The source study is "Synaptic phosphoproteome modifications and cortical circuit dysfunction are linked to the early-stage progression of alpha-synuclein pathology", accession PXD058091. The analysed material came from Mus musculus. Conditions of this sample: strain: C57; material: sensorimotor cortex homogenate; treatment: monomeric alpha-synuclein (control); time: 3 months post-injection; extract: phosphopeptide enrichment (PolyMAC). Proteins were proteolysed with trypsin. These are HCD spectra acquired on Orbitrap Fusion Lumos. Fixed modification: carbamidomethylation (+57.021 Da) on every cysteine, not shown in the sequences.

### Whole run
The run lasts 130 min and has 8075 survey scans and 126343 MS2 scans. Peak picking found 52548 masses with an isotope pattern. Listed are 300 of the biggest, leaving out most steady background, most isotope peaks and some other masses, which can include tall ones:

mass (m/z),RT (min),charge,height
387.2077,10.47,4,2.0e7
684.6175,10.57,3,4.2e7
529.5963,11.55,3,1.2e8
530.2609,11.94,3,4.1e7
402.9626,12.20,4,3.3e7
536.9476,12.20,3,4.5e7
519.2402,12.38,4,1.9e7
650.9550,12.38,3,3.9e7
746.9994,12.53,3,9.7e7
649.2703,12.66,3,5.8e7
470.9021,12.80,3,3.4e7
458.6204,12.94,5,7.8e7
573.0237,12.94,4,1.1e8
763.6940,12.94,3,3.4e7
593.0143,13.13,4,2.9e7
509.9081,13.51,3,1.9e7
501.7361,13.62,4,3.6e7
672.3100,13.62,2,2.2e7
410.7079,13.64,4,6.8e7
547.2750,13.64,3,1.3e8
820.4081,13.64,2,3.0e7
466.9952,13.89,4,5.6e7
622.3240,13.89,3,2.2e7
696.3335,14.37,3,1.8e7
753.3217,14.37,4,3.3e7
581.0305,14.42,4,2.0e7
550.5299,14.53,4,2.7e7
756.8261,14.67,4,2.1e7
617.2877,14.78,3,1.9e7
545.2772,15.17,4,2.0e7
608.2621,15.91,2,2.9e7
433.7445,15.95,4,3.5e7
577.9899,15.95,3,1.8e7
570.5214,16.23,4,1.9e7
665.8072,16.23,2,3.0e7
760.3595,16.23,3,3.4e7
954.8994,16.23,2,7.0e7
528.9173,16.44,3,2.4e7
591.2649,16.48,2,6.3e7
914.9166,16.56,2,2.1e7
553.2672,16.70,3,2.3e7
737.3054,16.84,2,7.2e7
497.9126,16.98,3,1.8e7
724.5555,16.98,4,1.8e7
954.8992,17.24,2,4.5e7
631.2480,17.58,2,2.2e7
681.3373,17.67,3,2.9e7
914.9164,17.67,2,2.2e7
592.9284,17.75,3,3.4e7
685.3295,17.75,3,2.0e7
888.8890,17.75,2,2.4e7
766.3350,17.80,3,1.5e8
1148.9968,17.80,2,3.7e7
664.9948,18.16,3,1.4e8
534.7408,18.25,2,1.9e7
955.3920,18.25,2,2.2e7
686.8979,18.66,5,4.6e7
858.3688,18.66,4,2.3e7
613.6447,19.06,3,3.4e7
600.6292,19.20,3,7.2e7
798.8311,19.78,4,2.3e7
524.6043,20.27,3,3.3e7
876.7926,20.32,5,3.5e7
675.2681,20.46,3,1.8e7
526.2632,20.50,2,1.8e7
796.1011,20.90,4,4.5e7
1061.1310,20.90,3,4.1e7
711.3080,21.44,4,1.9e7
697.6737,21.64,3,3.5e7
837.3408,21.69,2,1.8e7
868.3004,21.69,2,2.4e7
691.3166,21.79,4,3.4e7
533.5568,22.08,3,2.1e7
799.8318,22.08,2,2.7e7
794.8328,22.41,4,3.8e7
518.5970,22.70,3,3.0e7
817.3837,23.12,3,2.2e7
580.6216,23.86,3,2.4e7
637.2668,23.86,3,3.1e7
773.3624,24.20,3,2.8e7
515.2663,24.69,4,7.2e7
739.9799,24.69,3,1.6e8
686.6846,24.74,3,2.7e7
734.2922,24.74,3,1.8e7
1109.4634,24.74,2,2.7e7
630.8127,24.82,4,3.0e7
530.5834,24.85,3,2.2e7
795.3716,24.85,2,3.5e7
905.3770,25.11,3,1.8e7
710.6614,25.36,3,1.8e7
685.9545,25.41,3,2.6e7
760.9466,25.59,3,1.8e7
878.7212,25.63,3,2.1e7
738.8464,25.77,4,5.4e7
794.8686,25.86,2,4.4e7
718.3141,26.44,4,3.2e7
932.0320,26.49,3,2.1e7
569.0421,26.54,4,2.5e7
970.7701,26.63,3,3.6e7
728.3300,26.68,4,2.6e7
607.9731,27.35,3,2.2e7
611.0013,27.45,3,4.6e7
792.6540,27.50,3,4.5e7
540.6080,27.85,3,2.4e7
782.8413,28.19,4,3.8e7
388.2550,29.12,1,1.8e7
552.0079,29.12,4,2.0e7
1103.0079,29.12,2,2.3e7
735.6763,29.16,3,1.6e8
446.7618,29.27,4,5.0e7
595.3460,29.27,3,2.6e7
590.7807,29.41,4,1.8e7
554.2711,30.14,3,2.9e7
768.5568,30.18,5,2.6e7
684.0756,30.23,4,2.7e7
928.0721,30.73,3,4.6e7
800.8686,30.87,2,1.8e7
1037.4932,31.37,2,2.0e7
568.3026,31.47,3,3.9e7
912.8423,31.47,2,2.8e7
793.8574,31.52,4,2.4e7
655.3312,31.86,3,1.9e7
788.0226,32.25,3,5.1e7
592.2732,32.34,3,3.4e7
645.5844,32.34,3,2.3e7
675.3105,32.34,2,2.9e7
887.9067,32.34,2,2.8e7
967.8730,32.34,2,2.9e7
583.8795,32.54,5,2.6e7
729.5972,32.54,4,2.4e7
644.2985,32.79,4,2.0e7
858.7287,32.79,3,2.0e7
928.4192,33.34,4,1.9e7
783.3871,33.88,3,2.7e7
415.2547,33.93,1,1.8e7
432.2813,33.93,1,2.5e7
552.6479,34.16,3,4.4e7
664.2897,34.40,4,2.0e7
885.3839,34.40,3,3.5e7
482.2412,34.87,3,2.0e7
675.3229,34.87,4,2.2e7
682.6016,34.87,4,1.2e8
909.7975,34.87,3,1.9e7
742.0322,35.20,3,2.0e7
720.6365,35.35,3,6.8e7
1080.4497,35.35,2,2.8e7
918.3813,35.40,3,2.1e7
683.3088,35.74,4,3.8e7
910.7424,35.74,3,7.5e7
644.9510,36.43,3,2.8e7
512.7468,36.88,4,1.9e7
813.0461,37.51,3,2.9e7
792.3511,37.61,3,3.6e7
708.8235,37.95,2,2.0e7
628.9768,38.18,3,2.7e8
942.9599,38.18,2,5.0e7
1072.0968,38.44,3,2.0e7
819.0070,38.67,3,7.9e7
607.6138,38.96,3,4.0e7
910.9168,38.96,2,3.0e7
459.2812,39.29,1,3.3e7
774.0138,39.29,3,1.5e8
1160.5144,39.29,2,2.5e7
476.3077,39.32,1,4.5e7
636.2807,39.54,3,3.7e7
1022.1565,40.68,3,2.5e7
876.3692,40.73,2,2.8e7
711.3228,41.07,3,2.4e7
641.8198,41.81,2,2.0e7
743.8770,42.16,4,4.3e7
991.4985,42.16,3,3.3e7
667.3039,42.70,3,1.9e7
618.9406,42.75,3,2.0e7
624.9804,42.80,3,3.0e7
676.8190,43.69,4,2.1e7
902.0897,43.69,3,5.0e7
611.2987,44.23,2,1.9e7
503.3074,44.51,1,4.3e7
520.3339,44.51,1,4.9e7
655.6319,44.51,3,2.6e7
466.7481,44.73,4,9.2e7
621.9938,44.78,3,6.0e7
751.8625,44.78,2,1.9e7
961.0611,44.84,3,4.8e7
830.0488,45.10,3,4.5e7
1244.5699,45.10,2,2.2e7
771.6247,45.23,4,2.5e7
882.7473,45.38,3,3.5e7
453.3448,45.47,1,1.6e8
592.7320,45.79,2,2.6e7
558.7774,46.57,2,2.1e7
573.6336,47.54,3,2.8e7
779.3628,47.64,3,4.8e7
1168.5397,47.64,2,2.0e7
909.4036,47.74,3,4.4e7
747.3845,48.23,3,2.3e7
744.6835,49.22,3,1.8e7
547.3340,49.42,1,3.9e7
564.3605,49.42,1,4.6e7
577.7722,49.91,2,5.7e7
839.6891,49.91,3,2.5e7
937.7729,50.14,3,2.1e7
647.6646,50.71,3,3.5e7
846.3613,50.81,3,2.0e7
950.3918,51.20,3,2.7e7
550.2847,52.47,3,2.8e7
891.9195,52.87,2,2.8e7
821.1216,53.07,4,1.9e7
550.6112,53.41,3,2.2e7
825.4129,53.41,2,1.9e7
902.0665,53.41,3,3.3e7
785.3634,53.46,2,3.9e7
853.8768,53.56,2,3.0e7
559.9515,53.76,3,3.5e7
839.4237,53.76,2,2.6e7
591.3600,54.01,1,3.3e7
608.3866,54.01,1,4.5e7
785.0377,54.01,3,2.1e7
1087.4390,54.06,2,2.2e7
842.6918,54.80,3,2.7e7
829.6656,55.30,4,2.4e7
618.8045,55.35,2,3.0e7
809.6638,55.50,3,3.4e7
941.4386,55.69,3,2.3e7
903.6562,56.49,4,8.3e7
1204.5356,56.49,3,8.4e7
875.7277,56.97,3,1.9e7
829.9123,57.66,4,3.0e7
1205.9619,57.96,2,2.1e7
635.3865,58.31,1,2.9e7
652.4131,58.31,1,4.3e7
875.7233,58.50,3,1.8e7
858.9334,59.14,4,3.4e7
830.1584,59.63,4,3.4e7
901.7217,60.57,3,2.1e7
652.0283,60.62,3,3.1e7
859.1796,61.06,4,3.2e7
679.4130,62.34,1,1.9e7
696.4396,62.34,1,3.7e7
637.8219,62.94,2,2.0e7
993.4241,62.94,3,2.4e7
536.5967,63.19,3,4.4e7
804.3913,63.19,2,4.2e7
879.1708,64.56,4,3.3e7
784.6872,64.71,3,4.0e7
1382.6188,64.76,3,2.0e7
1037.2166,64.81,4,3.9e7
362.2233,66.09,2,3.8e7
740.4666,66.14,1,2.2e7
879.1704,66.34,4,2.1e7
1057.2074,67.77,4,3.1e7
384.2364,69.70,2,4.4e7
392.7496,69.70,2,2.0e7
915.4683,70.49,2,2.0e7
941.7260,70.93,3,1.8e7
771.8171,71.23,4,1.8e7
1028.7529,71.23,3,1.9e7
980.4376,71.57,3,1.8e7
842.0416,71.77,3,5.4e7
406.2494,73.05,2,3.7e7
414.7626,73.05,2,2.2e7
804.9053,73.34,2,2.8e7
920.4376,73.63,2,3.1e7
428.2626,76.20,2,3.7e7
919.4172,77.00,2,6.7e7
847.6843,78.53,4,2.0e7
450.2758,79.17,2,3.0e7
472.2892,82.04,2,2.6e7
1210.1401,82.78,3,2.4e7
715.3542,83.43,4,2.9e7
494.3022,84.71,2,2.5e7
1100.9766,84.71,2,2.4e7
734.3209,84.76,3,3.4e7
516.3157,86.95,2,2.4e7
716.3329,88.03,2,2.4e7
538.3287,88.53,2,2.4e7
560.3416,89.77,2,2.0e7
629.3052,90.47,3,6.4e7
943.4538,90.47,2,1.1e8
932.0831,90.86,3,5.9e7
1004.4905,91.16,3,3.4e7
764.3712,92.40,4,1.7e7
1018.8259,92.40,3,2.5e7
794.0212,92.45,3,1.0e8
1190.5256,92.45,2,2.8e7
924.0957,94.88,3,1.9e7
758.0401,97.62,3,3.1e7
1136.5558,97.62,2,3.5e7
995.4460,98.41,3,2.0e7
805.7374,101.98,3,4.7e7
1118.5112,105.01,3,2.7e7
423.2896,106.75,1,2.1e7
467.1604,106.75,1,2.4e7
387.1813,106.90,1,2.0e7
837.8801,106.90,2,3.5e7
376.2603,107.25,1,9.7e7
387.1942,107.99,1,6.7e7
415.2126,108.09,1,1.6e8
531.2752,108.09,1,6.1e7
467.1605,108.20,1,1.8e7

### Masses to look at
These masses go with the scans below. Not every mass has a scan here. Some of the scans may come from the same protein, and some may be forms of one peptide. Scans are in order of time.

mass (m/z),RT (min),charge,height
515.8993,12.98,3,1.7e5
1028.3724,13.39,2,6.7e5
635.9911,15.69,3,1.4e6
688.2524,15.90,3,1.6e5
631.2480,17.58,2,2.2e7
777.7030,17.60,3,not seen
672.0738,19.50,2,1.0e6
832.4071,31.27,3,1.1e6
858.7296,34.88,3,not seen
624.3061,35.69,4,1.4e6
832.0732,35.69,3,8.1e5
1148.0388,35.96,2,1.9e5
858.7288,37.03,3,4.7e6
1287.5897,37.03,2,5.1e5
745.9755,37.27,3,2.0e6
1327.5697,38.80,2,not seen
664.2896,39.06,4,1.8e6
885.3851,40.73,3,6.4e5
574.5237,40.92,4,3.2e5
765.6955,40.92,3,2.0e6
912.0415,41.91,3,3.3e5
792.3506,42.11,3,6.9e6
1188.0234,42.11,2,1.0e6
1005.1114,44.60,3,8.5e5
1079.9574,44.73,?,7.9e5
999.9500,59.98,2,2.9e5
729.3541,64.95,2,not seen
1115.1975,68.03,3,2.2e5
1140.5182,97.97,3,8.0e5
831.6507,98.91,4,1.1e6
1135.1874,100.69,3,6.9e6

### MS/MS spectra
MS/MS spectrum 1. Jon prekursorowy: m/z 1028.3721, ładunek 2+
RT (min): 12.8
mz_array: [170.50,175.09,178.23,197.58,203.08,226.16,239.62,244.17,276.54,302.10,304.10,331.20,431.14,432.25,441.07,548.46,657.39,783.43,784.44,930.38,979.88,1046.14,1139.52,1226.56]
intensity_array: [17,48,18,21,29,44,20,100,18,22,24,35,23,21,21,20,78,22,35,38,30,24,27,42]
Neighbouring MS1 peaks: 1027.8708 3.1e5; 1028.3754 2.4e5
Putative peptide: ES(ph)PTEEKENM(ox)EMNS(ph)PK
Probability: 0.40
Next best: ESPT(ph)EEKENM(ox)EMNS(ph)PK (0.10); ES(ph)PT(ph)EEKENM(ox)EMNSPK (0.05); ES(ph)PT(ph)EEKENMEM(ox)NSPK (0.05)
Source protein: Protein TALPID3 (Talpid3, E9PV87), if the peptide is right
Assignments (top candidate):
* 244.17 = y2
* 226.16 = y2-H2O

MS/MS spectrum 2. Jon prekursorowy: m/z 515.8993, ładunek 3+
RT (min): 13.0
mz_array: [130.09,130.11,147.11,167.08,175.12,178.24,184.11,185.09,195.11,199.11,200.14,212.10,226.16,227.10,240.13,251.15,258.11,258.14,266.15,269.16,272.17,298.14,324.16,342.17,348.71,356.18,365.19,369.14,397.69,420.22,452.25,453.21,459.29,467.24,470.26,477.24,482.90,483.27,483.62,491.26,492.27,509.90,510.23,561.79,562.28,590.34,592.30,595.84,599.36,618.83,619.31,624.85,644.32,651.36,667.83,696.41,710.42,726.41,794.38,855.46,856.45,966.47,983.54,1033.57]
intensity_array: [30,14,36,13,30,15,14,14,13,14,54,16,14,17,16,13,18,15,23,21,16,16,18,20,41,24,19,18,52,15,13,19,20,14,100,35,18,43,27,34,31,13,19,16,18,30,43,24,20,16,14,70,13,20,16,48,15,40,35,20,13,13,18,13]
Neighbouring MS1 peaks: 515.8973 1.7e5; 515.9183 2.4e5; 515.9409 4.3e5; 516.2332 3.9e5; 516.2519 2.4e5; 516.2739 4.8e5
Putative peptide: STHNS(ph)PIHTATGSR
Probability: 0.95
Next best: none
Source protein: Isoform 2 of C2 domain-containing protein 5 (C2cd5, Q7TPS5-2) (or a close relative)
Assignments:
* 470.26 = y9++
* 592.30 = y6
* 491.26 = y5
* 175.12 = y1
* 356.18 = y7-H2O++
* 365.19 = y7++
* 453.21 = y12+++
* 510.23 = precursor-NH3+++
* 561.79 = y11-H3PO4++
* 420.22 = y4
* 509.90 = precursor-H2O+++

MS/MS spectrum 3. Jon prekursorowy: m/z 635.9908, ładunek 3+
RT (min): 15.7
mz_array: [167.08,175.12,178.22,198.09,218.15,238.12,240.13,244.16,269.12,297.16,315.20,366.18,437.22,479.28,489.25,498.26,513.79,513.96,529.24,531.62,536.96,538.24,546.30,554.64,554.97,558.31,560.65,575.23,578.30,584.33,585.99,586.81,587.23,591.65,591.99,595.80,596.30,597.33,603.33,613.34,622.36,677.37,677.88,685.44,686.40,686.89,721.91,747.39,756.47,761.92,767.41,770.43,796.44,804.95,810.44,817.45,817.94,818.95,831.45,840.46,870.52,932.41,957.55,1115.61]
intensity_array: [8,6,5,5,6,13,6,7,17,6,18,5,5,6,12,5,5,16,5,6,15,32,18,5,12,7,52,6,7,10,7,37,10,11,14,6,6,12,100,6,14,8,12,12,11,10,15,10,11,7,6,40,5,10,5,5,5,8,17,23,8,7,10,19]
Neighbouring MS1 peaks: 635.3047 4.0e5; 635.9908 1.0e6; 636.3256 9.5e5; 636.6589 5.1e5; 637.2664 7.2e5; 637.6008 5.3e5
Putative peptide: GAAS(ph)PAQKGTSNATRIPAK
Probability: 0.99
Next best: none
Source protein: Microtubule-associated protein tau (Mapt, P10637)
Assignments:
* 603.33 = precursor-H3PO4+++
* 770.43 = y15++
* 840.46 = y17-H3PO4++
* 1115.61 = y11
* 315.20 = y3
* 269.12 = b4-H3PO4
* 721.91 = y14++
* 622.36 = y12++
* 685.44 = y6
* 677.88 = y13-NH3++
* 756.47 = y7
* 747.39 = b16-H3PO4++
* 804.95 = y16-H3PO4++
* 957.55 = y9
* 870.52 = y8
* 761.92 = y15-NH3++
* 558.31 = y11++
* 297.16 = int. PAQ
* 218.15 = y2
* 479.28 = y9++
* 437.22 = b6-H3PO4
* 366.18 = b5-H3PO4

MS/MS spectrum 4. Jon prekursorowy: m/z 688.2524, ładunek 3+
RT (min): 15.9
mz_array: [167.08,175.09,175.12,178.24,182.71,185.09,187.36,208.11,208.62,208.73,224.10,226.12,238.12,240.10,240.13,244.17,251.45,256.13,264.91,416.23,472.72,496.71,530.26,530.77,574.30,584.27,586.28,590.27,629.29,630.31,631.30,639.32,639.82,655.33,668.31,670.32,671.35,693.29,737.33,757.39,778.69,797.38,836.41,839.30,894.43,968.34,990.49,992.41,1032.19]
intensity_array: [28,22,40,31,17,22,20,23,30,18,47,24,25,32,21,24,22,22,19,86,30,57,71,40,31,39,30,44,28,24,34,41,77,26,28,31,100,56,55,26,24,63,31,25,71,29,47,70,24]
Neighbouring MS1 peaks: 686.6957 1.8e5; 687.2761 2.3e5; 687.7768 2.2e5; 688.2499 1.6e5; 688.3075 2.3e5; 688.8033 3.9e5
Putative peptide: SGERSGYS(ph)S(ph)PGS(ph)PGTPGSR
Probability: 0.65
Next best: SGERSGY(ph)SS(ph)PGS(ph)PGTPGSR (0.05)
Source protein: Microtubule-associated protein tau (Mapt, P10637), if the peptide is right
Assignments (top candidate):
* 671.35 = y7
* 416.23 = y4
* 894.43 = y10-H3PO4
* 992.41 = y10
* 797.38 = y9-H3PO4
* 496.71 = y10++
* 737.33 = b7
* 175.12 = y1
* 574.30 = y6
* 208.62 = y4++
* 238.12 = int. PGT-H2O
* 256.13 = int. PGT

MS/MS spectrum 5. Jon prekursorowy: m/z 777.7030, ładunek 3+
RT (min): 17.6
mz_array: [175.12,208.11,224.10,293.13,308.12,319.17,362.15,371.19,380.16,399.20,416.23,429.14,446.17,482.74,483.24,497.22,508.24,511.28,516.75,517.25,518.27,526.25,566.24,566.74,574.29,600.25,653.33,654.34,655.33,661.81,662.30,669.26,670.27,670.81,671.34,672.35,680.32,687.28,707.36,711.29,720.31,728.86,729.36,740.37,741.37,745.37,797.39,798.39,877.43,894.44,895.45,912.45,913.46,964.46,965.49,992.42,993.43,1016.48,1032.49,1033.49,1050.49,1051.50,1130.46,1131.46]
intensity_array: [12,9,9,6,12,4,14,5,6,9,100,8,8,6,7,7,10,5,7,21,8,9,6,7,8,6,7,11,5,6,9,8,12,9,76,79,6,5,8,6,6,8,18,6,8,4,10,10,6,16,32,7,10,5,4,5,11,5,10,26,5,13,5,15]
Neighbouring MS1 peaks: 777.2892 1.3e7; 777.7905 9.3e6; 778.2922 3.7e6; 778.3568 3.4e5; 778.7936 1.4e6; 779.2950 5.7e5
Putative peptide: GEPPKSGERSGYSSPGSPGTPGSR
Probability: 0.90
Next best: none
Source protein: Microtubule-associated protein tau (Mapt, P10637)
Assignments:
* 416.23 = y4
* 671.34 = y7
* 894.44 = y10-H2O
* 308.12 = int. SGY
* 175.12 = y1
* 798.39 = y9-H2O isotope
* 797.39 = y9-H2O
* 399.20 = y4-NH3
* 574.29 = y6
* 912.45 = y10
* 740.37 = y8-H2O
* 319.17 = y3

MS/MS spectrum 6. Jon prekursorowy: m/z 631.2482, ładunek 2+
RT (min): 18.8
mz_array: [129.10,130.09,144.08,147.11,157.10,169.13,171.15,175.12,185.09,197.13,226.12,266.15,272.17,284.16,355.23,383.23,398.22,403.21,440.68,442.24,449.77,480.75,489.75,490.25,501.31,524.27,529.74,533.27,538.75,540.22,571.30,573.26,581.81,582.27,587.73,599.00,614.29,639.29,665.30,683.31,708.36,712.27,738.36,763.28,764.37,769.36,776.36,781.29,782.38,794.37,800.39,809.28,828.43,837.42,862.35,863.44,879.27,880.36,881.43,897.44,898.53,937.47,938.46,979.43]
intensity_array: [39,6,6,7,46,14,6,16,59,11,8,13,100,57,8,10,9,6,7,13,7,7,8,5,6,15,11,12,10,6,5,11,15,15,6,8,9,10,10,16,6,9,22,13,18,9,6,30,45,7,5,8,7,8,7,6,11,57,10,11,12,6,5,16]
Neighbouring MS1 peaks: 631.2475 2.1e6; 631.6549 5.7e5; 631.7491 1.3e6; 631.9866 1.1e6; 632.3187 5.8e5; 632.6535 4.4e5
Putative peptide: SPVVS(ph)GDTS(ph)PR
Probability: 0.90
Next best: SPVVS(ph)GDT(ph)SPR (0.05)
Source protein: Microtubule-associated protein tau (Mapt, P10637)
Assignments (top candidate):
* 272.17 = y2
* 185.09 = b2
* 284.16 = b3
* 880.36 = y8-H3PO4
* 157.10 = a2
* 781.29 = y7-H3PO4
* 175.12 = y1
* 979.43 = y9-H3PO4
* 169.13 = int. PV-CO
* 442.24 = y4-H3PO4
* 266.15 = b3-H2O
* 197.13 = int. PV
* 879.27 = y7
* 383.23 = b4
* 538.75 = y10-H3PO4++
* 712.27 = y6
* 614.29 = y6-H3PO4
* 355.23 = a4
* 440.68 = y8-H3PO4++
* 540.22 = y4
* 587.73 = y10++

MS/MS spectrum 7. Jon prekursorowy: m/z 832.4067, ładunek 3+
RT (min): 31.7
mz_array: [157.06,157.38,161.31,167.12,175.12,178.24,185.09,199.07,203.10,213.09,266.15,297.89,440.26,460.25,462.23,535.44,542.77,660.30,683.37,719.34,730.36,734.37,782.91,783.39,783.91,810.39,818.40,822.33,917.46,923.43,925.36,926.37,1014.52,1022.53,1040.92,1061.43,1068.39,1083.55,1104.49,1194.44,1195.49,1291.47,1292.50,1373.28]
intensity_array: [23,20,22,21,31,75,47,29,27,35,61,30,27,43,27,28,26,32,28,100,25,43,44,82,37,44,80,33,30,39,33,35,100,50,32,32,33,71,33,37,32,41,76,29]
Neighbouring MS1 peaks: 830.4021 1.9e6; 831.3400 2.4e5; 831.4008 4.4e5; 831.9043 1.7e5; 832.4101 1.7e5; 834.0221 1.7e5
Putative peptide: AKTDHGAEIVYKS(ph)PVVSGDTSPR isolated at M+1
Probability: 0.85
Next best: none
Source protein: Microtubule-associated protein tau (Mapt, P10637)
Assignments:
* 719.34 = y7
* 1014.52 = y10
* 818.40 = y8
* 1083.55 = y11-H3PO4
* 1022.53 = b10
* 810.39 = b8
* 460.25 = y4
* 923.43 = b17-NH3++
* 175.12 = y1
* 917.46 = y9
* 462.23 = b9++

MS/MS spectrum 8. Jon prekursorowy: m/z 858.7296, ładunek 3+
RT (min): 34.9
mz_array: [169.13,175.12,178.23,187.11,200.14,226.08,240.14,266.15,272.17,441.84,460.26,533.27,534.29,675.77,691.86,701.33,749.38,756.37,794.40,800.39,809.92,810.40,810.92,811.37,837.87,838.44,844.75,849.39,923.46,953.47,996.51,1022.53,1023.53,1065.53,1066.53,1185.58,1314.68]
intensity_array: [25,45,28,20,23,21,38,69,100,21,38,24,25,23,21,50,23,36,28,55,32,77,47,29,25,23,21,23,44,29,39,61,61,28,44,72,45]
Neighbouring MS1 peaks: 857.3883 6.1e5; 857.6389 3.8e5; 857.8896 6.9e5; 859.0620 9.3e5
Putative peptide: AKTDHGAEIVYKS(ph)PVVS(ph)GDTSPR
Probability: 0.75
Next best: AKTDHGAEIVYKS(ph)PVVSGDTS(ph)PR (0.10)
Source protein: Microtubule-associated protein tau (Mapt, P10637)
Assignments (top candidate):
* 272.17 = y2
* 1185.58 = b11
* 1023.53 = b10 isotope
* 1022.53 = b10
* 800.39 = y8-H3PO4
* 701.33 = y7-H3PO4
* 175.12 = y1
* 923.46 = b9
* 996.51 = y10-H3PO4
* 460.26 = y4
* 200.14 = b2
* 691.86 = b13-H3PO4++

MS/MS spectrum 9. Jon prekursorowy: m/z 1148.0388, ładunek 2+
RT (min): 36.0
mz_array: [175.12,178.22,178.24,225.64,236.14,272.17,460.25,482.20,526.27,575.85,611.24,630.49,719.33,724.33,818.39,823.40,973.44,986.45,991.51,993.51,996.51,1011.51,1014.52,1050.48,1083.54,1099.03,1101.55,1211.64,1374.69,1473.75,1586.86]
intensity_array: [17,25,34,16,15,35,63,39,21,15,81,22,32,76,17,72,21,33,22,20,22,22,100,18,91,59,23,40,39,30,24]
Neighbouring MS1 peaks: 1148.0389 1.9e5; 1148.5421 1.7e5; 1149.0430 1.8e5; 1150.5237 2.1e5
Putative peptide: TDHGAEIVYKS(ph)PVVSGDTSPR
Probability: 0.99
Next best: none
Source protein: Microtubule-associated protein tau (Mapt, P10637)
Assignments:
* 1014.52 = y10
* 1083.54 = y11-H3PO4
* 611.24 = b6
* 724.33 = b7
* 823.40 = b8
* 460.25 = y4
* 1099.03 = precursor-H3PO4++
* 1211.64 = y12-H3PO4
* 482.20 = b5
* 1374.69 = y13-H3PO4
* 272.17 = y2
* 986.45 = b9
* 719.33 = y7
* 1473.75 = y14-H3PO4
* 1586.86 = y15-H3PO4
* 996.51 = y10-H2O
* 175.12 = y1
* 818.39 = y8

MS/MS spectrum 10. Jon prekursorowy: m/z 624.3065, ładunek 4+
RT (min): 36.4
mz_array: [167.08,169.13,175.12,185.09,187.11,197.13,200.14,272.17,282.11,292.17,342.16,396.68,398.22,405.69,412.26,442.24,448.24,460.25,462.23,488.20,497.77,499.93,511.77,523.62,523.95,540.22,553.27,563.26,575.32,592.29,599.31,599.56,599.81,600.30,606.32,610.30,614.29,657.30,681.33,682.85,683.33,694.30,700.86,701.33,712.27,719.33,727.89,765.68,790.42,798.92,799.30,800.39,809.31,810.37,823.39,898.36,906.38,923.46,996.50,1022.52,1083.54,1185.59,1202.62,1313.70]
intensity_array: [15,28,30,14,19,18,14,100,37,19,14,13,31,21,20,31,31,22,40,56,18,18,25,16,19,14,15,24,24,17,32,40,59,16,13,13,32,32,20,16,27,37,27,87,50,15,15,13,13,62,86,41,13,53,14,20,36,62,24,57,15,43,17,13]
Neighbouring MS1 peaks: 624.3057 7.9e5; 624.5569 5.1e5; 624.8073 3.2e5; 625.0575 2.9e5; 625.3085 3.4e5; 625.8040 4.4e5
Compared with scan 9, the neutral mass is about 199.13 Da heavier. The peaks in common include scan 9's y1 and y2. Shifted by that mass: scan 9's b5 to 681.33 (b7 here), b6 to 810.37 (b8 here), b7 to 923.46 (b9 here), b8 to 1022.52 (b10 here), b9 to 1185.59 (b11 here).
Putative peptide: AKTDHGAEIVYKSPVVSGDTS(ph)PR
Probability: 0.85
Next best: AKTDHGAEIVYKSPVVSGDT(ph)SPR (0.15)
Source protein: Microtubule-associated protein tau (Mapt, P10637)
Assignments (top candidate):
* 272.17 = y2
* 701.33 = y7-H3PO4
* 799.30 = y7
* 923.46 = b9
* 798.92 = b15++
* 599.81 = precursor-H3PO4++++
* 1022.52 = b10
* 810.37 = b8
* 712.27 = y6
* 1185.59 = b11
* 800.39 = y8-H3PO4
* 462.23 = b9++
* 614.29 = y6-H3PO4
* 442.24 = y4-H3PO4
* 175.12 = y1
* 169.13 = int. PV-CO
* 700.86 = b13++
* 511.77 = b10++
* 996.50 = y10-H3PO4
* 405.69 = b8++
* 681.33 = b7
* 412.26 = int. KSPV
* 898.36 = y8
* 187.11 = int. VS
* 292.17 = int. YK
* 499.93 = b14+++
* 197.13 = int. PV
* 592.29 = b6-H2O
* 553.27 = b5
* 1083.54 = y11-H3PO4
* 200.14 = b2
* 540.22 = y4
* 185.09 = b5+++
* 396.68 = b8-H2O++
* 765.68 = y21+++
* 606.32 = y12-H3PO4++
* 790.42 = b15-NH3++
* 610.30 = b6
* 1313.70 = b12

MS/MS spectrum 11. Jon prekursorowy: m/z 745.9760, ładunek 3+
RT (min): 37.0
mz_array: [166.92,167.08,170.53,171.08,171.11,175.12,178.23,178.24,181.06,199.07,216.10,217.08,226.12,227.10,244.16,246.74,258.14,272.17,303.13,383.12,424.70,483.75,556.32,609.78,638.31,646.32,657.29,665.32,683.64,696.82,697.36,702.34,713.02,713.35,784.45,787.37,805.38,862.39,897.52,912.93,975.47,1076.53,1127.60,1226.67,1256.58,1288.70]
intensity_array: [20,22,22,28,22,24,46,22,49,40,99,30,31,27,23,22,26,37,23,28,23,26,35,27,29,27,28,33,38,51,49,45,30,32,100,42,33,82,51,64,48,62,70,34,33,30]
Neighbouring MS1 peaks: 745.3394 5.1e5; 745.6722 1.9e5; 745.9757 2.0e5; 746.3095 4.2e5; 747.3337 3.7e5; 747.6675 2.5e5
Putative peptide: SQSES(ph)S(ph)DEVTELDLSHGKK
Probability: 0.55
Next best: SQS(ph)ES(ph)SDEVTELDLSHGKK (0.20); SQS(ph)ESS(ph)DEVTELDLSHGKK (0.10)
Source protein: Isoform 2 of C2 domain-containing protein 5 (C2cd5, Q7TPS5-2) (or a close relative)
Assignments (top candidate):
* 216.10 = b2
* 1127.60 = y10
* 897.52 = y8
* 199.07 = b2-NH3
* 556.32 = y5
* 1226.67 = y11
* 303.13 = b3

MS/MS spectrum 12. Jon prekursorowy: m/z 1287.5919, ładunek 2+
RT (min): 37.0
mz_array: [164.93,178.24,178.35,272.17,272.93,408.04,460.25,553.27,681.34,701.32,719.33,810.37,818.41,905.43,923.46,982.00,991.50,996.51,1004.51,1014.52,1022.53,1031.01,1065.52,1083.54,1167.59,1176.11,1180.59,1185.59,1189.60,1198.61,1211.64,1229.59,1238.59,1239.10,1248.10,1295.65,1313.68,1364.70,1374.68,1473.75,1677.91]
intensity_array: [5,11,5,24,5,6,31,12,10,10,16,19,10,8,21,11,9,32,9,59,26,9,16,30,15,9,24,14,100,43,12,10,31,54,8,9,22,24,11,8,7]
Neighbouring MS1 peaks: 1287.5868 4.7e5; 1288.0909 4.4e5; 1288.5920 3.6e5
Against scan 10, the neutral mass is about 79.97 Da heavier. The peaks in common include that scan's b5, b7, b8, b9, b10 and y2.
Putative peptide: AKTDHGAEIVY(ph)KS(ph)PVVSGDTSPR
Probability: 0.98
Next best: none
Source protein: Microtubule-associated protein tau (Mapt, P10637)
Assignments:
* 1014.52 = y10
* 1239.10 = precursor-H3PO4++ isotope
* 996.51 = y10-H2O
* 1238.59 = precursor-H3PO4++
* 460.25 = y4
* 1083.54 = y11-H3PO4
* 1022.53 = b10
* 272.17 = y2
* 923.46 = b9
* 810.37 = b8
* 719.33 = y7
* 1211.64 = y12-H3PO4
* 553.27 = b5
* 818.41 = y8
* 701.32 = y7-H2O
* 681.34 = b7
* 1004.51 = b10-H2O

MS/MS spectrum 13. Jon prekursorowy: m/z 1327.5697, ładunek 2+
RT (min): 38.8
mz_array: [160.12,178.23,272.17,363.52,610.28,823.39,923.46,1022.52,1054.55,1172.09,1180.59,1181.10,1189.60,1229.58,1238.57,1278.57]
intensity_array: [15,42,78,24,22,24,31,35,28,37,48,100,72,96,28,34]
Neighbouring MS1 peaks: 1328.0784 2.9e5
Putative peptide: AKTDHGAEIVYKS(ph)PVVS(ph)GDTS(ph)PR
Probability: 0.35
Next best: AKTDHGAEIVYKS(ph)PVVSGDT(ph)S(ph)PR (0.10); AKTDHGAEIVY(ph)KS(ph)PVVSGDTS(ph)PR (0.10)
Source protein: Microtubule-associated protein tau (Mapt, P10637), if the peptide is right
Assignments (top candidate):
* 272.17 = y2
* 1022.52 = b10
* 1278.57 = precursor-H3PO4++
* 923.46 = b9
* 610.28 = b6

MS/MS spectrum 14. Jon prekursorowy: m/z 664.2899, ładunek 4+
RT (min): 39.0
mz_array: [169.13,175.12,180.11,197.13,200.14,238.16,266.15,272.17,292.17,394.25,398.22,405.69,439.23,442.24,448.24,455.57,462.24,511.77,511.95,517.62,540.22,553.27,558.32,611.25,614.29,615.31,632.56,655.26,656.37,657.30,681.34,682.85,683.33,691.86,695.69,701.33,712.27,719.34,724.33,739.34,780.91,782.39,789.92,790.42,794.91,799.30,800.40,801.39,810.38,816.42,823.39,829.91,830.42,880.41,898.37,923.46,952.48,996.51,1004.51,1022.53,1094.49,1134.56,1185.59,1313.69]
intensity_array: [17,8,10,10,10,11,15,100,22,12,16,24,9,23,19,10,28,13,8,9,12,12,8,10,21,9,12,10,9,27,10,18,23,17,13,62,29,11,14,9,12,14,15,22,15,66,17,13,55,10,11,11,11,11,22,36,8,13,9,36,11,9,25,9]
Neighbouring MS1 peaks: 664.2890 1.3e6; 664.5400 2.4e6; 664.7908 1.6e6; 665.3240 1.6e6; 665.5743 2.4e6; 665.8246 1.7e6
Compared with scan 12, the neutral mass is about 79.96 Da heavier. Shared peaks include scan 12's b5, b7, b8, b9, b10 and y2. Shifted by that mass: scan 12's y4 to 540.22, y7 to 799.30, y8 to 898.37, y10 to 1094.49.
Putative peptide: AKTDHGAEIVY(ph)KS(ph)PVVSGDTS(ph)PR
Probability: 0.70
Next best: AKTDHGAEIVY(ph)KS(ph)PVVSGDT(ph)SPR (0.05)
Source protein: Microtubule-associated protein tau (Mapt, P10637), if the peptide is right
Assignments (top candidate):
* 272.17 = y2
* 799.30 = y7
* 701.33 = y7-H3PO4
* 810.38 = b8
* 1022.53 = b10
* 923.46 = b9
* 712.27 = y6
* 462.24 = b9++
* 405.69 = b8++
* 442.24 = y4-H3PO4
* 898.37 = y8
* 614.29 = y6-H3PO4
* 169.13 = int. PV-CO
* 782.39 = a8
* 511.77 = b10++
* 996.51 = y10-H3PO4
* 540.22 = y4
* 553.27 = b5
* 829.91 = b15-H3PO4++
* 1094.49 = y10
* 681.34 = b7
* 200.14 = b2
* 197.13 = int. PV
* 1004.51 = b10-H2O
* 175.12 = y1

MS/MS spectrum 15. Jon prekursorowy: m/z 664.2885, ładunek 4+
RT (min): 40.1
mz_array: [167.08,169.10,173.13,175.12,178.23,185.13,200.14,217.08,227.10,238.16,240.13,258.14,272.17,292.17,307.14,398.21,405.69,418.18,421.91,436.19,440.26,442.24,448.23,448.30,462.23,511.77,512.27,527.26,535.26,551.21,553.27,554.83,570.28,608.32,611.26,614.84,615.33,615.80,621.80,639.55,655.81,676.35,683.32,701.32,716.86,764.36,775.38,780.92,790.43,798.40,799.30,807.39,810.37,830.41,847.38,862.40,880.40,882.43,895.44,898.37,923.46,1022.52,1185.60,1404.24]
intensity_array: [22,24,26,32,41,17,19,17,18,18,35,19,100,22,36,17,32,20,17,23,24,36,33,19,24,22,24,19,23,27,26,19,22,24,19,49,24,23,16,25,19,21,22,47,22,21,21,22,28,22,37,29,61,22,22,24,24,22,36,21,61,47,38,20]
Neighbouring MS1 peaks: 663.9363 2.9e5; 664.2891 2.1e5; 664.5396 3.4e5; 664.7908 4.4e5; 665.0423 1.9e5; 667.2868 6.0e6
Against scan 12, this peptide measures about 79.96 Da heavier. Recurring here: that scan's b5, b8, b9, b10 and y2. Shifted by that mass: that scan's y7 to 799.30, y8 to 898.37.
Putative peptide: AKTDHGAEIVY(ph)KS(ph)PVVSGDTS(ph)PR
Probability: 0.80
Next best: AKTDHGAEIVY(ph)KS(ph)PVVSGDT(ph)SPR (0.05)
Source protein: Microtubule-associated protein tau (Mapt, P10637)
Assignments (top candidate):
* 272.17 = y2
* 810.37 = b8
* 923.46 = b9
* 1022.52 = b10
* 701.32 = y7-H3PO4
* 799.30 = y7
* 442.24 = y4-H3PO4
* 405.69 = b8++
* 175.12 = y1
* 553.27 = b5
* 462.23 = b9++
* 512.27 = b10++ isotope
* 511.77 = b10++
* 898.37 = y8
* 200.14 = b2

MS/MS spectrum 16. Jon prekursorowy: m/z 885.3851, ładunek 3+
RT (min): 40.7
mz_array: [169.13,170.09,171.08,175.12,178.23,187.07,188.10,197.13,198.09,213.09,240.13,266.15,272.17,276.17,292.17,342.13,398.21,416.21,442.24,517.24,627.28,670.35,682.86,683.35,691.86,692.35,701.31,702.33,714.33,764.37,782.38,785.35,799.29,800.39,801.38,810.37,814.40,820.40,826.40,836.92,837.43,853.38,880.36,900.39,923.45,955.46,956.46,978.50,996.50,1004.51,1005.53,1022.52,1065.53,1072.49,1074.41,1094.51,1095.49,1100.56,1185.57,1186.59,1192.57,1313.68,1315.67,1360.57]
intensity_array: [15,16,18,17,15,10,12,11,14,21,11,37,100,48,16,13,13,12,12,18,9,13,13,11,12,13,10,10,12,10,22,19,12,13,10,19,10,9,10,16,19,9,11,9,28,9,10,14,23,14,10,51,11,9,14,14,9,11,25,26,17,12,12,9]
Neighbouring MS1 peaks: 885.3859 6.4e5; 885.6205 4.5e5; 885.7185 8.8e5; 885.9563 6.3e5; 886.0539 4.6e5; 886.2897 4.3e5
Relative to scan 12, this peptide measures about 79.96 Da heavier. Recurring here: scan 12's b8, b9, b10 and y2. Shifted by that mass: scan 12's y7 to 799.29.
Putative peptide: AKTDHGAEIVY(ph)KS(ph)PVVSGDTS(ph)PR
Probability: 0.70
Next best: AKTDHGAEIVYKS(ph)PVVS(ph)GDTS(ph)PR (0.10)
Source protein: Microtubule-associated protein tau (Mapt, P10637)
Assignments (top candidate):
* 272.17 = y2
* 1022.52 = b10
* 923.45 = b9
* 996.50 = y10-H3PO4
* 782.38 = a8
* 810.37 = b8
* 175.12 = y1
* 1004.51 = b10-H2O
* 800.39 = y8-H3PO4
* 799.29 = y7
* 416.21 = b4
* 442.24 = y4-H3PO4
* 880.36 = y8-H2O
* 701.31 = y7-H3PO4

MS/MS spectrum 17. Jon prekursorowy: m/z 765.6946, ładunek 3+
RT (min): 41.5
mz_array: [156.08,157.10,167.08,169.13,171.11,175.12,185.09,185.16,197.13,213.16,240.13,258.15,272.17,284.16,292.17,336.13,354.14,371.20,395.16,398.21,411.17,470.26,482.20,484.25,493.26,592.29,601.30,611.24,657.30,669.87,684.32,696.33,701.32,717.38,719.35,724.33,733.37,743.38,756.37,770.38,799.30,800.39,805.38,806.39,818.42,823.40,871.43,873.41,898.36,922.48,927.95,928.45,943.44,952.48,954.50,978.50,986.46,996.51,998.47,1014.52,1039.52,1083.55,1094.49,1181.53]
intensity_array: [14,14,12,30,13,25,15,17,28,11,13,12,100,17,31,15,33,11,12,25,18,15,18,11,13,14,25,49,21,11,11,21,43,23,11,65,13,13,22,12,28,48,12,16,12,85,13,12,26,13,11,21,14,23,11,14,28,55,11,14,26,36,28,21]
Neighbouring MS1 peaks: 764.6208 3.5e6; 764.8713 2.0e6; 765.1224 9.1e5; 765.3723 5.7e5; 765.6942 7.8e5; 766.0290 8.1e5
The same neutral mass as scan 9, in a different charge state, but 6 min later. A modification may sit on another residue here, which would move the fragments between the two sites. Recurring here: scan 9's b5, b6, b7, b8, b9, y1 and y2.
Putative peptide: TDHGAEIVYKSPVVSGDTS(ph)PR
Probability: 0.90
Next best: TDHGAEIVYKSPVVSGDT(ph)SPR (0.05)
Source protein: Microtubule-associated protein tau (Mapt, P10637)
Assignments (top candidate):
* 272.17 = y2
* 823.40 = b8
* 724.33 = b7
* 996.51 = y10-H3PO4
* 611.24 = b6
* 800.39 = y8-H3PO4
* 701.32 = y7-H3PO4
* 1083.55 = y11-H3PO4
* 354.14 = b3
* 292.17 = int. YK
* 169.13 = int. PV-CO
* 799.30 = y7
* 1094.49 = y10
* 986.46 = b9
* 197.13 = int. PV
* 898.36 = y8
* 175.12 = y1
* 601.30 = b11++
* 1181.53 = y11
* 482.20 = b5
* 411.17 = b4
* 185.16 = int. IV-CO
* 284.16 = int. SPV
* 185.09 = int. SP
* 336.13 = b3-H2O
* 592.29 = b11-H2O++
* 157.10 = int. SP-CO
* 922.48 = y18-H3PO4++
* 167.08 = int. SP-H2O
* 395.16 = int. HGAE
* 805.38 = b8-H2O
* 371.20 = int. GAEI
* 213.16 = int. IV

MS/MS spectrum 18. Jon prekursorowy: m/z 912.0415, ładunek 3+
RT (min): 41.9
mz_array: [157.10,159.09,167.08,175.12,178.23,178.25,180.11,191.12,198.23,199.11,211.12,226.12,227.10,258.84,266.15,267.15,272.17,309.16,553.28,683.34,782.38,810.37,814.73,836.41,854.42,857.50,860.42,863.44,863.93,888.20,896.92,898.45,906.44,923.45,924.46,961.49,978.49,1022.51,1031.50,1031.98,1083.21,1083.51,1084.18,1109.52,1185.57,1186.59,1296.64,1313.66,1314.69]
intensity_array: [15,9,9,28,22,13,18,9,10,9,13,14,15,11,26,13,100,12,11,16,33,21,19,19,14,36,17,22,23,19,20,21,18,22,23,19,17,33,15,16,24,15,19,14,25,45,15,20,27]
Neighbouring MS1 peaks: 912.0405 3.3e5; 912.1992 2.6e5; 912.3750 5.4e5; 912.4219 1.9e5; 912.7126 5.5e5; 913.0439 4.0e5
Putative peptide: AKTDHGAEIVYKS(ph)PVVS(ph)GDT(ph)S(ph)PR
Probability: 0.50
Next best: AKTDHGAEIVY(ph)KS(ph)PVVS(ph)GDTS(ph)PR (0.10)
Source protein: Microtubule-associated protein tau (Mapt, P10637), if the peptide is right
Assignments (top candidate):
* 272.17 = y2
* 1022.51 = b10
* 175.12 = y1
* 1185.57 = b11
* 924.46 = b9 isotope
* 923.45 = b9
* 810.37 = b8
* 1313.66 = b12
* 906.44 = b9-NH3
* 1296.64 = b12-NH3
* 553.28 = b5

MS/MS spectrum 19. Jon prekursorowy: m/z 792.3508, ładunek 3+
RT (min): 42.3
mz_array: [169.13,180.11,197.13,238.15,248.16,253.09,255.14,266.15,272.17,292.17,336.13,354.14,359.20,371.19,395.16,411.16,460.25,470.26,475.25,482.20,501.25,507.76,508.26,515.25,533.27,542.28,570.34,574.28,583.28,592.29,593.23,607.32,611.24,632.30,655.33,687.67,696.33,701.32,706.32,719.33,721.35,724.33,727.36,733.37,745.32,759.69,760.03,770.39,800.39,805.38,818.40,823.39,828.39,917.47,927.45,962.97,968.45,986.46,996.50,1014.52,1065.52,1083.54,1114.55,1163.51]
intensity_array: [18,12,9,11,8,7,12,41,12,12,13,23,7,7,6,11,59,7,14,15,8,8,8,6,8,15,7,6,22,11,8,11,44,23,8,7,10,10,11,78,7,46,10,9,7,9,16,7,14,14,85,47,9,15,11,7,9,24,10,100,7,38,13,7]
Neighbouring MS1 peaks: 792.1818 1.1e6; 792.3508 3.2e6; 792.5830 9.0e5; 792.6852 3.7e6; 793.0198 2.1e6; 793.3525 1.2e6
Against scan 9, the neutral mass is about 79.97 Da heavier. Shared peaks include that scan's b6, b7, b8, y2, y4, y7, y8 and y10.
Putative peptide: TDHGAEIVY(ph)KS(ph)PVVSGDTSPR
Probability: 0.99
Next best: none
Source protein: Microtubule-associated protein tau (Mapt, P10637)
Assignments:
* 1014.52 = y10
* 818.40 = y8
* 719.33 = y7
* 460.25 = y4
* 823.39 = b8
* 724.33 = b7
* 611.24 = b6
* 1083.54 = y11-H3PO4
* 632.30 = y6
* 354.14 = b3
* 169.13 = int. PV-CO
* 760.03 = precursor-H3PO4+++ isotope
* 542.28 = y11-H3PO4++
* 482.20 = b5
* 917.47 = y9
* 805.38 = b8-H2O
* 800.39 = y8-H2O
* 336.13 = b3-H2O
* 255.14 = y2-NH3
* 272.17 = y2
* 411.16 = b4
* 706.32 = b7-H2O
* 701.32 = y7-H2O
* 696.33 = a7
* 996.50 = y10-H2O
* 197.13 = int. PV
* 759.69 = precursor-H3PO4+++
* 593.23 = b6-H2O
* 507.76 = y10++
* 359.20 = y3
* 253.09 = int. DH
* 371.19 = int. GAEI
* 1163.51 = y11-H2O
* 395.16 = int. HGAE

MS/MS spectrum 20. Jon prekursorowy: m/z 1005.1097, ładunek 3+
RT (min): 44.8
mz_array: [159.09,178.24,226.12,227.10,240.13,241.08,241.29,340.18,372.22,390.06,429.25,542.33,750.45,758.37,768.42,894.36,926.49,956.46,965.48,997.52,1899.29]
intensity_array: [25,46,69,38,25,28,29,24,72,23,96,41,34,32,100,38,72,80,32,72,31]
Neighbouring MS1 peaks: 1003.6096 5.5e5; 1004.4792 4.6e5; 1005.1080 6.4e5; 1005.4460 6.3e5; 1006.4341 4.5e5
Putative peptide: S(ph)KDKWSTDQEDGSDQDLAGTPELGPQK isolated at M+1
Probability: 0.30
Next best: SKDKWSTDQEDGS(ph)DQDLAGTPELGPQK isolated at M+1 (0.20); SKDKWS(ph)TDQEDGSDQDLAGTPELGPQK isolated at M+1 (0.20); SKDKWST(ph)DQEDGSDQDLAGTPELGPQK isolated at M+1 (0.10)
Source protein: Protein cordon-bleu (Cobl, Q5NBX1)
Assignments (top candidate):
* 768.42 = y7
* 429.25 = y4
* 926.49 = y9
* 372.22 = y3
* 997.52 = y10
* 226.12 = int. PQ
* 542.33 = y5
* 894.36 = b15++
* 227.10 = int. PE
* 159.09 = Imm-W

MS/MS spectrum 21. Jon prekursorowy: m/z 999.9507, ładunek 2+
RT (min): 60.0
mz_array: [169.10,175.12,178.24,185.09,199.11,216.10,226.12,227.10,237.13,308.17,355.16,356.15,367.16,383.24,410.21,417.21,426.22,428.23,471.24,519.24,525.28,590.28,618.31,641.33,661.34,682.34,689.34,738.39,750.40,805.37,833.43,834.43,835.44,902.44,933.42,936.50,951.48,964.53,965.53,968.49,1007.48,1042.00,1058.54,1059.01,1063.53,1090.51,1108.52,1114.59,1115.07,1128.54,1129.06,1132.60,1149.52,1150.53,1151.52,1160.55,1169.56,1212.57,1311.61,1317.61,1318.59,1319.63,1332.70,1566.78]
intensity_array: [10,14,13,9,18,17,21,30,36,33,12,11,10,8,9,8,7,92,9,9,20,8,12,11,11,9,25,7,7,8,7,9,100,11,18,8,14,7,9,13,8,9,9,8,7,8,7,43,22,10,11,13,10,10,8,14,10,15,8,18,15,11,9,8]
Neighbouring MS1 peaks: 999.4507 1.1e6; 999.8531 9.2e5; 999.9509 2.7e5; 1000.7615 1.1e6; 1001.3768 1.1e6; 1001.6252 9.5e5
Putative peptide: VHAYFAPVT(ph)PPPS(ph)VGGSR
Probability: 0.50
Next best: VHAYFAPVT(ph)PPPSVGGS(ph)R (0.45)
Source protein: F-box/LRR-repeat protein 20 (Fbxl20, Q9CZV8)
Assignments (top candidate):
* 835.44 = y9-H3PO4
* 237.13 = b2
* 308.17 = b3
* 689.34 = b6
* 933.42 = y9
* 1212.57 = y12-H3PO4
* 175.12 = y1
* 618.31 = b5
* 641.33 = y7-H3PO4
* 471.24 = b4
* 519.24 = int. HAYF
* 738.39 = y8-H3PO4

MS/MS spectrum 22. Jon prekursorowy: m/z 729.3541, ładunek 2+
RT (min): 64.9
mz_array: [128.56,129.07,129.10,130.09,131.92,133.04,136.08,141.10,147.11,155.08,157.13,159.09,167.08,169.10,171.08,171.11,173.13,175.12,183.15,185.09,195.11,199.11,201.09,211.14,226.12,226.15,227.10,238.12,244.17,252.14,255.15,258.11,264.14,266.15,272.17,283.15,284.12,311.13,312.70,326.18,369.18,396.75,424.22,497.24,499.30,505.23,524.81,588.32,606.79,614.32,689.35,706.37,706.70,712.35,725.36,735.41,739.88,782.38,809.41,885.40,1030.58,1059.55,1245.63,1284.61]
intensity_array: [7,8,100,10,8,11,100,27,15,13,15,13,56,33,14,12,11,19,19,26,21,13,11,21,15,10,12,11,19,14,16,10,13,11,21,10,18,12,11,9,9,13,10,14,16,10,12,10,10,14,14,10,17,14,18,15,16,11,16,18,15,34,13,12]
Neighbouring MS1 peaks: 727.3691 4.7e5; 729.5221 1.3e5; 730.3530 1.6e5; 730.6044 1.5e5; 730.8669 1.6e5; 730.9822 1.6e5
Putative peptide: unassigned

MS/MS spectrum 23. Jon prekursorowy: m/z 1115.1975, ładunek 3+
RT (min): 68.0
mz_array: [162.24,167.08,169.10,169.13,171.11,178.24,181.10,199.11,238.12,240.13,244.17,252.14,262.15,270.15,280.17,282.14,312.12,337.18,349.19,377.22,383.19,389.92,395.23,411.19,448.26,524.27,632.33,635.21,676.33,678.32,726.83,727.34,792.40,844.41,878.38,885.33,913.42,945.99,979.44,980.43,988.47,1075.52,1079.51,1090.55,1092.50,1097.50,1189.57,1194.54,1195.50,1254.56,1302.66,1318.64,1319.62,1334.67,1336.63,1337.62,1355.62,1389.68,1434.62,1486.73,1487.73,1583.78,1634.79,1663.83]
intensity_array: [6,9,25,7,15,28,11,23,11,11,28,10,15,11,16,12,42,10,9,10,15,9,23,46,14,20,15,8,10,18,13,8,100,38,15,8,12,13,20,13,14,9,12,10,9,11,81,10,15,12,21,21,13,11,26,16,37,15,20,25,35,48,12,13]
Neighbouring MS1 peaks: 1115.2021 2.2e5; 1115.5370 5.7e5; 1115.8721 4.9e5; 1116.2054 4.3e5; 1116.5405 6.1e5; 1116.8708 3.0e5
Putative peptide: TPASSSETARPSNS(ph)PPLPPSLPLTGTAEEESR
Probability: 0.60
Next best: TPASSSETARPS(ph)NSPPLPPSLPLTGTAEEESR (0.20)
Source protein: Echinoderm microtubule-associated protein-like 4 (Eml4, Q3UMY5)
Assignments (top candidate):
* 792.40 = y15++
* 1189.57 = y11
* 1583.78 = y15
* 411.19 = y7++
* 1355.62 = b14-H3PO4
* 1487.73 = y14 isotope
* 169.10 = int. PA
* 1486.73 = y14
* 199.11 = b2
* 395.23 = int. LPPS
* 1302.66 = y12
* 979.44 = y9
* 678.32 = b14-H3PO4++
* 1389.68 = y13
* 171.11 = a2
* 878.38 = y8
* 262.15 = y2
* 988.47 = b10
* 726.83 = b15-H3PO4++
* 945.99 = y18++
* 282.14 = int. PPS
* 270.15 = b3
* 181.10 = b2-H2O
* 252.14 = b3-H2O
* 1092.50 = y10

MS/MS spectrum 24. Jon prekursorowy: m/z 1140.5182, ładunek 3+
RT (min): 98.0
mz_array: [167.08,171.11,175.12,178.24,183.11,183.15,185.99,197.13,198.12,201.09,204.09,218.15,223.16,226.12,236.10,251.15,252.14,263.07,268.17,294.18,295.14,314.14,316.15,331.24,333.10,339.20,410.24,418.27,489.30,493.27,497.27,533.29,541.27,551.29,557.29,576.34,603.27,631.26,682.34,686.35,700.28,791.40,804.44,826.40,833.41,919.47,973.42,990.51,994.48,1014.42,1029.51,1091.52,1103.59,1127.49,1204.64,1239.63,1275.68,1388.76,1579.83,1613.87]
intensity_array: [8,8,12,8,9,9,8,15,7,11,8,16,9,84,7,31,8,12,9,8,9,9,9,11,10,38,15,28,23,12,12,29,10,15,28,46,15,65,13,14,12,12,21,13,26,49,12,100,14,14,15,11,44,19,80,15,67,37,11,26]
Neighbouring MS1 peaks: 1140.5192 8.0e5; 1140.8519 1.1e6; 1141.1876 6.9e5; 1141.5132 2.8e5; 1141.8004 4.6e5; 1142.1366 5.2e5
Putative peptide: HLSNVSSTGS(ph)IDM(ox)VDS(ph)PQLATLADEVSASLAK
Probability: 0.35
Next best: HLS(ph)NVSSTGSIDM(ox)VDS(ph)PQLATLADEVSASLAK (0.20); HLS(ph)NVSSTGS(ph)IDM(ox)VDSPQLATLADEVSASLAK (0.10); HLS(ph)NVSS(ph)TGSIDM(ox)VDSPQLATLADEVSASLAK (0.05)
Source protein: Microtubule-associated protein tau (Mapt, P10637), if the peptide is right
Assignments (top candidate):
* 990.51 = y10
* 226.12 = int. PQ
* 1204.64 = y12
* 1275.68 = y13
* 631.26 = b12-NH3++
* 919.47 = y9
* 576.34 = y6
* 1103.59 = y11
* 339.20 = int. PQL
* 1388.76 = y14
* 251.15 = b2
* 533.29 = b5-H2O
* 418.27 = y4
* 1613.87 = y16
* 489.30 = y5
* 804.44 = y8
* 218.15 = y2
* 551.29 = b5
* 410.24 = int. PQLA
* 826.40 = b8
* 331.24 = y3
* 223.16 = a2
* 198.12 = int. PQ-CO

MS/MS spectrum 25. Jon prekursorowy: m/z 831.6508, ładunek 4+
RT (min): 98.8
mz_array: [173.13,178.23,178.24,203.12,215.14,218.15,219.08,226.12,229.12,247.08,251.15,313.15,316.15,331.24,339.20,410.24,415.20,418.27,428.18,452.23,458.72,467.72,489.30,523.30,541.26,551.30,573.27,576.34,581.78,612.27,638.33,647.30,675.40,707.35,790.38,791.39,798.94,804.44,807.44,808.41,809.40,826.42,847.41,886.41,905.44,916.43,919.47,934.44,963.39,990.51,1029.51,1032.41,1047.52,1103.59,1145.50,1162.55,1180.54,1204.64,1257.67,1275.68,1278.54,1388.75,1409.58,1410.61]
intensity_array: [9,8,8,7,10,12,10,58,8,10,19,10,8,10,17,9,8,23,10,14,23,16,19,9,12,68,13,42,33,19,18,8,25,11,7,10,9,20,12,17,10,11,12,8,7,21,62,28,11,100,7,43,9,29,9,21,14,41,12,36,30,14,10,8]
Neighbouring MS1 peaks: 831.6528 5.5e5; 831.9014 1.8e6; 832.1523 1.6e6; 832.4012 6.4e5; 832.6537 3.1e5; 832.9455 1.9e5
Putative peptide: HLSNVSS(ph)TGSIDMVDSPQLATLADEVSASLAK
Probability: 0.55
Next best: HLSNVSST(ph)GSIDMVDSPQLATLADEVSASLAK (0.25); HLSNVSSTGS(ph)IDMVDSPQLATLADEVSASLAK (0.10)
Source protein: Microtubule-associated protein tau (Mapt, P10637)
Assignments (top candidate):
* 990.51 = y10
* 551.30 = b5
* 919.47 = y9
* 226.12 = int. PQ
* 1032.41 = b10-H2O
* 576.34 = y6
* 1204.64 = y12
* 1275.68 = y13
* 1278.54 = b12
* 1103.59 = y11
* 675.40 = y7
* 418.27 = y4
* 804.44 = y8
* 251.15 = b2
* 489.30 = y5
* 638.33 = b6
* 339.20 = int. PQL
* 452.23 = b4
* 1388.75 = y14
* 1180.54 = b12-H3PO4
* 807.44 = y16++
* 1257.67 = y13-H2O
* 218.15 = y2
* 963.39 = b9
* 707.35 = b7-H3PO4
* 1409.58 = b13
* 331.24 = y3
* 215.14 = int. TL
* 428.18 = int. DSPQ
* 219.08 = int. DM-CO
* 247.08 = int. DM
* 313.15 = int. SPQ
* 410.24 = int. PQLA
* 798.94 = y16-NH3++
* 1145.50 = b11-H2O
* 229.12 = int. ID
* 316.15 = int. SID

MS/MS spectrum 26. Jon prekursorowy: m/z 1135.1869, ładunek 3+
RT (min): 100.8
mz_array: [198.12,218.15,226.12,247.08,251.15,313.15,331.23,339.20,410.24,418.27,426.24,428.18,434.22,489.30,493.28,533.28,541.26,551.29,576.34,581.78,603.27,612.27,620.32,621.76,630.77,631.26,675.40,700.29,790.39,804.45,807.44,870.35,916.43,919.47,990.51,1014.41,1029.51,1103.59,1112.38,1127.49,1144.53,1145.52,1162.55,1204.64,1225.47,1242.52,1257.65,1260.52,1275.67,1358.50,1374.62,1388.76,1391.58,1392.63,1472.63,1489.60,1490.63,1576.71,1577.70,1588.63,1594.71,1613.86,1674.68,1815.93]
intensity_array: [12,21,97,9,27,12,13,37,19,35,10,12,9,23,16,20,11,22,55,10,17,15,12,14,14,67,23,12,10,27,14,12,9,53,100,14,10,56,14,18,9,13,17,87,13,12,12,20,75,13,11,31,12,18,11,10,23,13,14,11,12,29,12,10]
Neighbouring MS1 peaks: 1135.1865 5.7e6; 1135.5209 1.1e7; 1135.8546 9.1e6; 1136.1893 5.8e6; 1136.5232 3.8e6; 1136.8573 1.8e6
Putative peptide: HLS(ph)NVSS(ph)TGSIDMVDSPQLATLADEVSASLAK
Probability: 0.40
Next best: HLS(ph)NVSST(ph)GSIDMVDSPQLATLADEVSASLAK (0.25); HLS(ph)NVSSTGS(ph)IDMVDSPQLATLADEVSASLAK (0.10); HLSNVS(ph)S(ph)TGSIDMVDSPQLATLADEVSASLAK (0.05)
Source protein: Microtubule-associated protein tau (Mapt, P10637), if the peptide is right
Assignments (top candidate):
* 990.51 = y10
* 226.12 = int. PQ
* 1204.64 = y12
* 1275.67 = y13
* 631.26 = b5
* 1103.59 = y11
* 576.34 = y6
* 919.47 = y9
* 339.20 = int. PQL
* 418.27 = y4
* 1388.76 = y14
* 1613.86 = y16
* 804.45 = y8
* 251.15 = b2
* 675.40 = y7
* 489.30 = y5
* 1490.63 = b14-H3PO4
* 218.15 = y2
* 1260.52 = b12-H3PO4
* 533.28 = b5-H3PO4
* 410.24 = int. PQLA
* 603.27 = a5
* 1112.38 = b10-H2O
* 630.77 = b12-H3PO4++
* 807.44 = y16++
* 1358.50 = b12
* 331.23 = y3
* 1225.47 = b11-H2O
* 1391.58 = b13-H3PO4
* 700.29 = b6-H2O
* 198.12 = int. PQ-CO
* 620.32 = b6-H3PO4
* 313.15 = int. SPQ
* 428.18 = int. DSPQ
* 1588.63 = b14
* 426.24 = int. SPQL
* 1815.93 = y18
* 434.22 = b4-H3PO4
* 247.08 = int. DM

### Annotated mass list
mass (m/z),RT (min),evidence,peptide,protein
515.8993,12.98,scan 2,STHNS(ph)PIHTATGSR,C2cd5 (or a close relative)
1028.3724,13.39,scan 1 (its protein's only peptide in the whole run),ES(ph)PTEEKENM(ox)EMNS(ph)PK (only a guess),"Talpid3, if the peptide is right (rests on one peptide)"
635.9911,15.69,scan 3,GAAS(ph)PAQKGTSNATRIPAK,Mapt
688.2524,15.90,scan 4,SGERSGYS(ph)S(ph)PGS(ph)PGTPGSR (uncertain),"Mapt, if the peptide is right"
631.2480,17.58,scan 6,SPVVS(ph)GDTS(ph)PR (site uncertain),Mapt
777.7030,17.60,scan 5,GEPPKSGERSGYSSPGSPGTPGSR,Mapt
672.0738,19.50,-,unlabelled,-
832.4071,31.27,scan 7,AKTDHGAEIVYKS(ph)PVVSGDTSPR isolated at M+1,Mapt
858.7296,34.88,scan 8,AKTDHGAEIVYKS(ph)PVVS(ph)GDTSPR (site uncertain),Mapt
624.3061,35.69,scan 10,AKTDHGAEIVYKSPVVSGDTS(ph)PR (site uncertain),Mapt
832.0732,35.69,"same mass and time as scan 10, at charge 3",AKTDHGAEIVYKSPVVSGDTS(ph)PR (site uncertain),Mapt
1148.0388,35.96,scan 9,TDHGAEIVYKS(ph)PVVSGDTSPR,Mapt
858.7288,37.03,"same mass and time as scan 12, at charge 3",AKTDHGAEIVY(ph)KS(ph)PVVSGDTSPR,Mapt
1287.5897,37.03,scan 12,AKTDHGAEIVY(ph)KS(ph)PVVSGDTSPR,Mapt
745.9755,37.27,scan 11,SQSES(ph)S(ph)DEVTELDLSHGKK (site uncertain),C2cd5 (or a close relative)
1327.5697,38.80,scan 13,AKTDHGAEIVYKS(ph)PVVS(ph)GDTS(ph)PR (only a guess),"Mapt, if the peptide is right"
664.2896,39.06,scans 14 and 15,AKTDHGAEIVY(ph)KS(ph)PVVSGDTS(ph)PR (site uncertain),Mapt
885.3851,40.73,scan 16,AKTDHGAEIVY(ph)KS(ph)PVVSGDTS(ph)PR (site uncertain),Mapt
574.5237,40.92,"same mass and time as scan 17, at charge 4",TDHGAEIVYKSPVVSGDTS(ph)PR (site uncertain),Mapt
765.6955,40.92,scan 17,TDHGAEIVYKSPVVSGDTS(ph)PR (site uncertain),Mapt
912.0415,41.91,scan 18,AKTDHGAEIVYKS(ph)PVVS(ph)GDT(ph)S(ph)PR (only a guess),"Mapt, if the peptide is right"
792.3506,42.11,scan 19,TDHGAEIVY(ph)KS(ph)PVVSGDTSPR,Mapt
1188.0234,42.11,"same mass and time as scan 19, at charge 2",TDHGAEIVY(ph)KS(ph)PVVSGDTSPR,Mapt
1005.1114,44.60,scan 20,S(ph)KDKWSTDQEDGSDQDLAGTPELGPQK isolated at M+1 (site uncertain),Cobl
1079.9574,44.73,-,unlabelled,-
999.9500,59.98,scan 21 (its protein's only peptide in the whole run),VHAYFAPVT(ph)PPPS(ph)VGGSR (site uncertain),Fbxl20 (rests on one peptide)
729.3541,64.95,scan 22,unlabelled,-
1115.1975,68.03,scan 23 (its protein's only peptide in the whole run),TPASSSETARPSNS(ph)PPLPPSLPLTGTAEEESR (site uncertain),Eml4 (rests on one peptide)
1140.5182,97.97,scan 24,HLSNVSSTGS(ph)IDM(ox)VDS(ph)PQLATLADEVSASLAK (only a guess),"Mapt, if the peptide is right"
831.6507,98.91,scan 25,HLSNVSS(ph)TGSIDMVDSPQLATLADEVSASLAK (site uncertain),Mapt
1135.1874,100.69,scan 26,HLS(ph)NVSS(ph)TGSIDMVDSPQLATLADEVSASLAK (only a guess),"Mapt, if the peptide is right"

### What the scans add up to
- Scans 2 and 11: 2 peptides of Isoform 2 of C2 domain-containing protein 5 (C2cd5, Q7TPS5-2). These scans cover residues 280-293 and 648-666 of its 990 residues. Each could also come from a close relative.
- Scans 3, 5, 6, 7, 8, 9, 10, 12, 15, 16, 17, 19 and 25: 6 peptides of Microtubule-associated protein tau (Mapt, P10637). These scans cover residues 448-466, 478-501 and 676-730 of its 733 residues. Scans 4, 13, 14, 18, 24 and 26 may belong here too.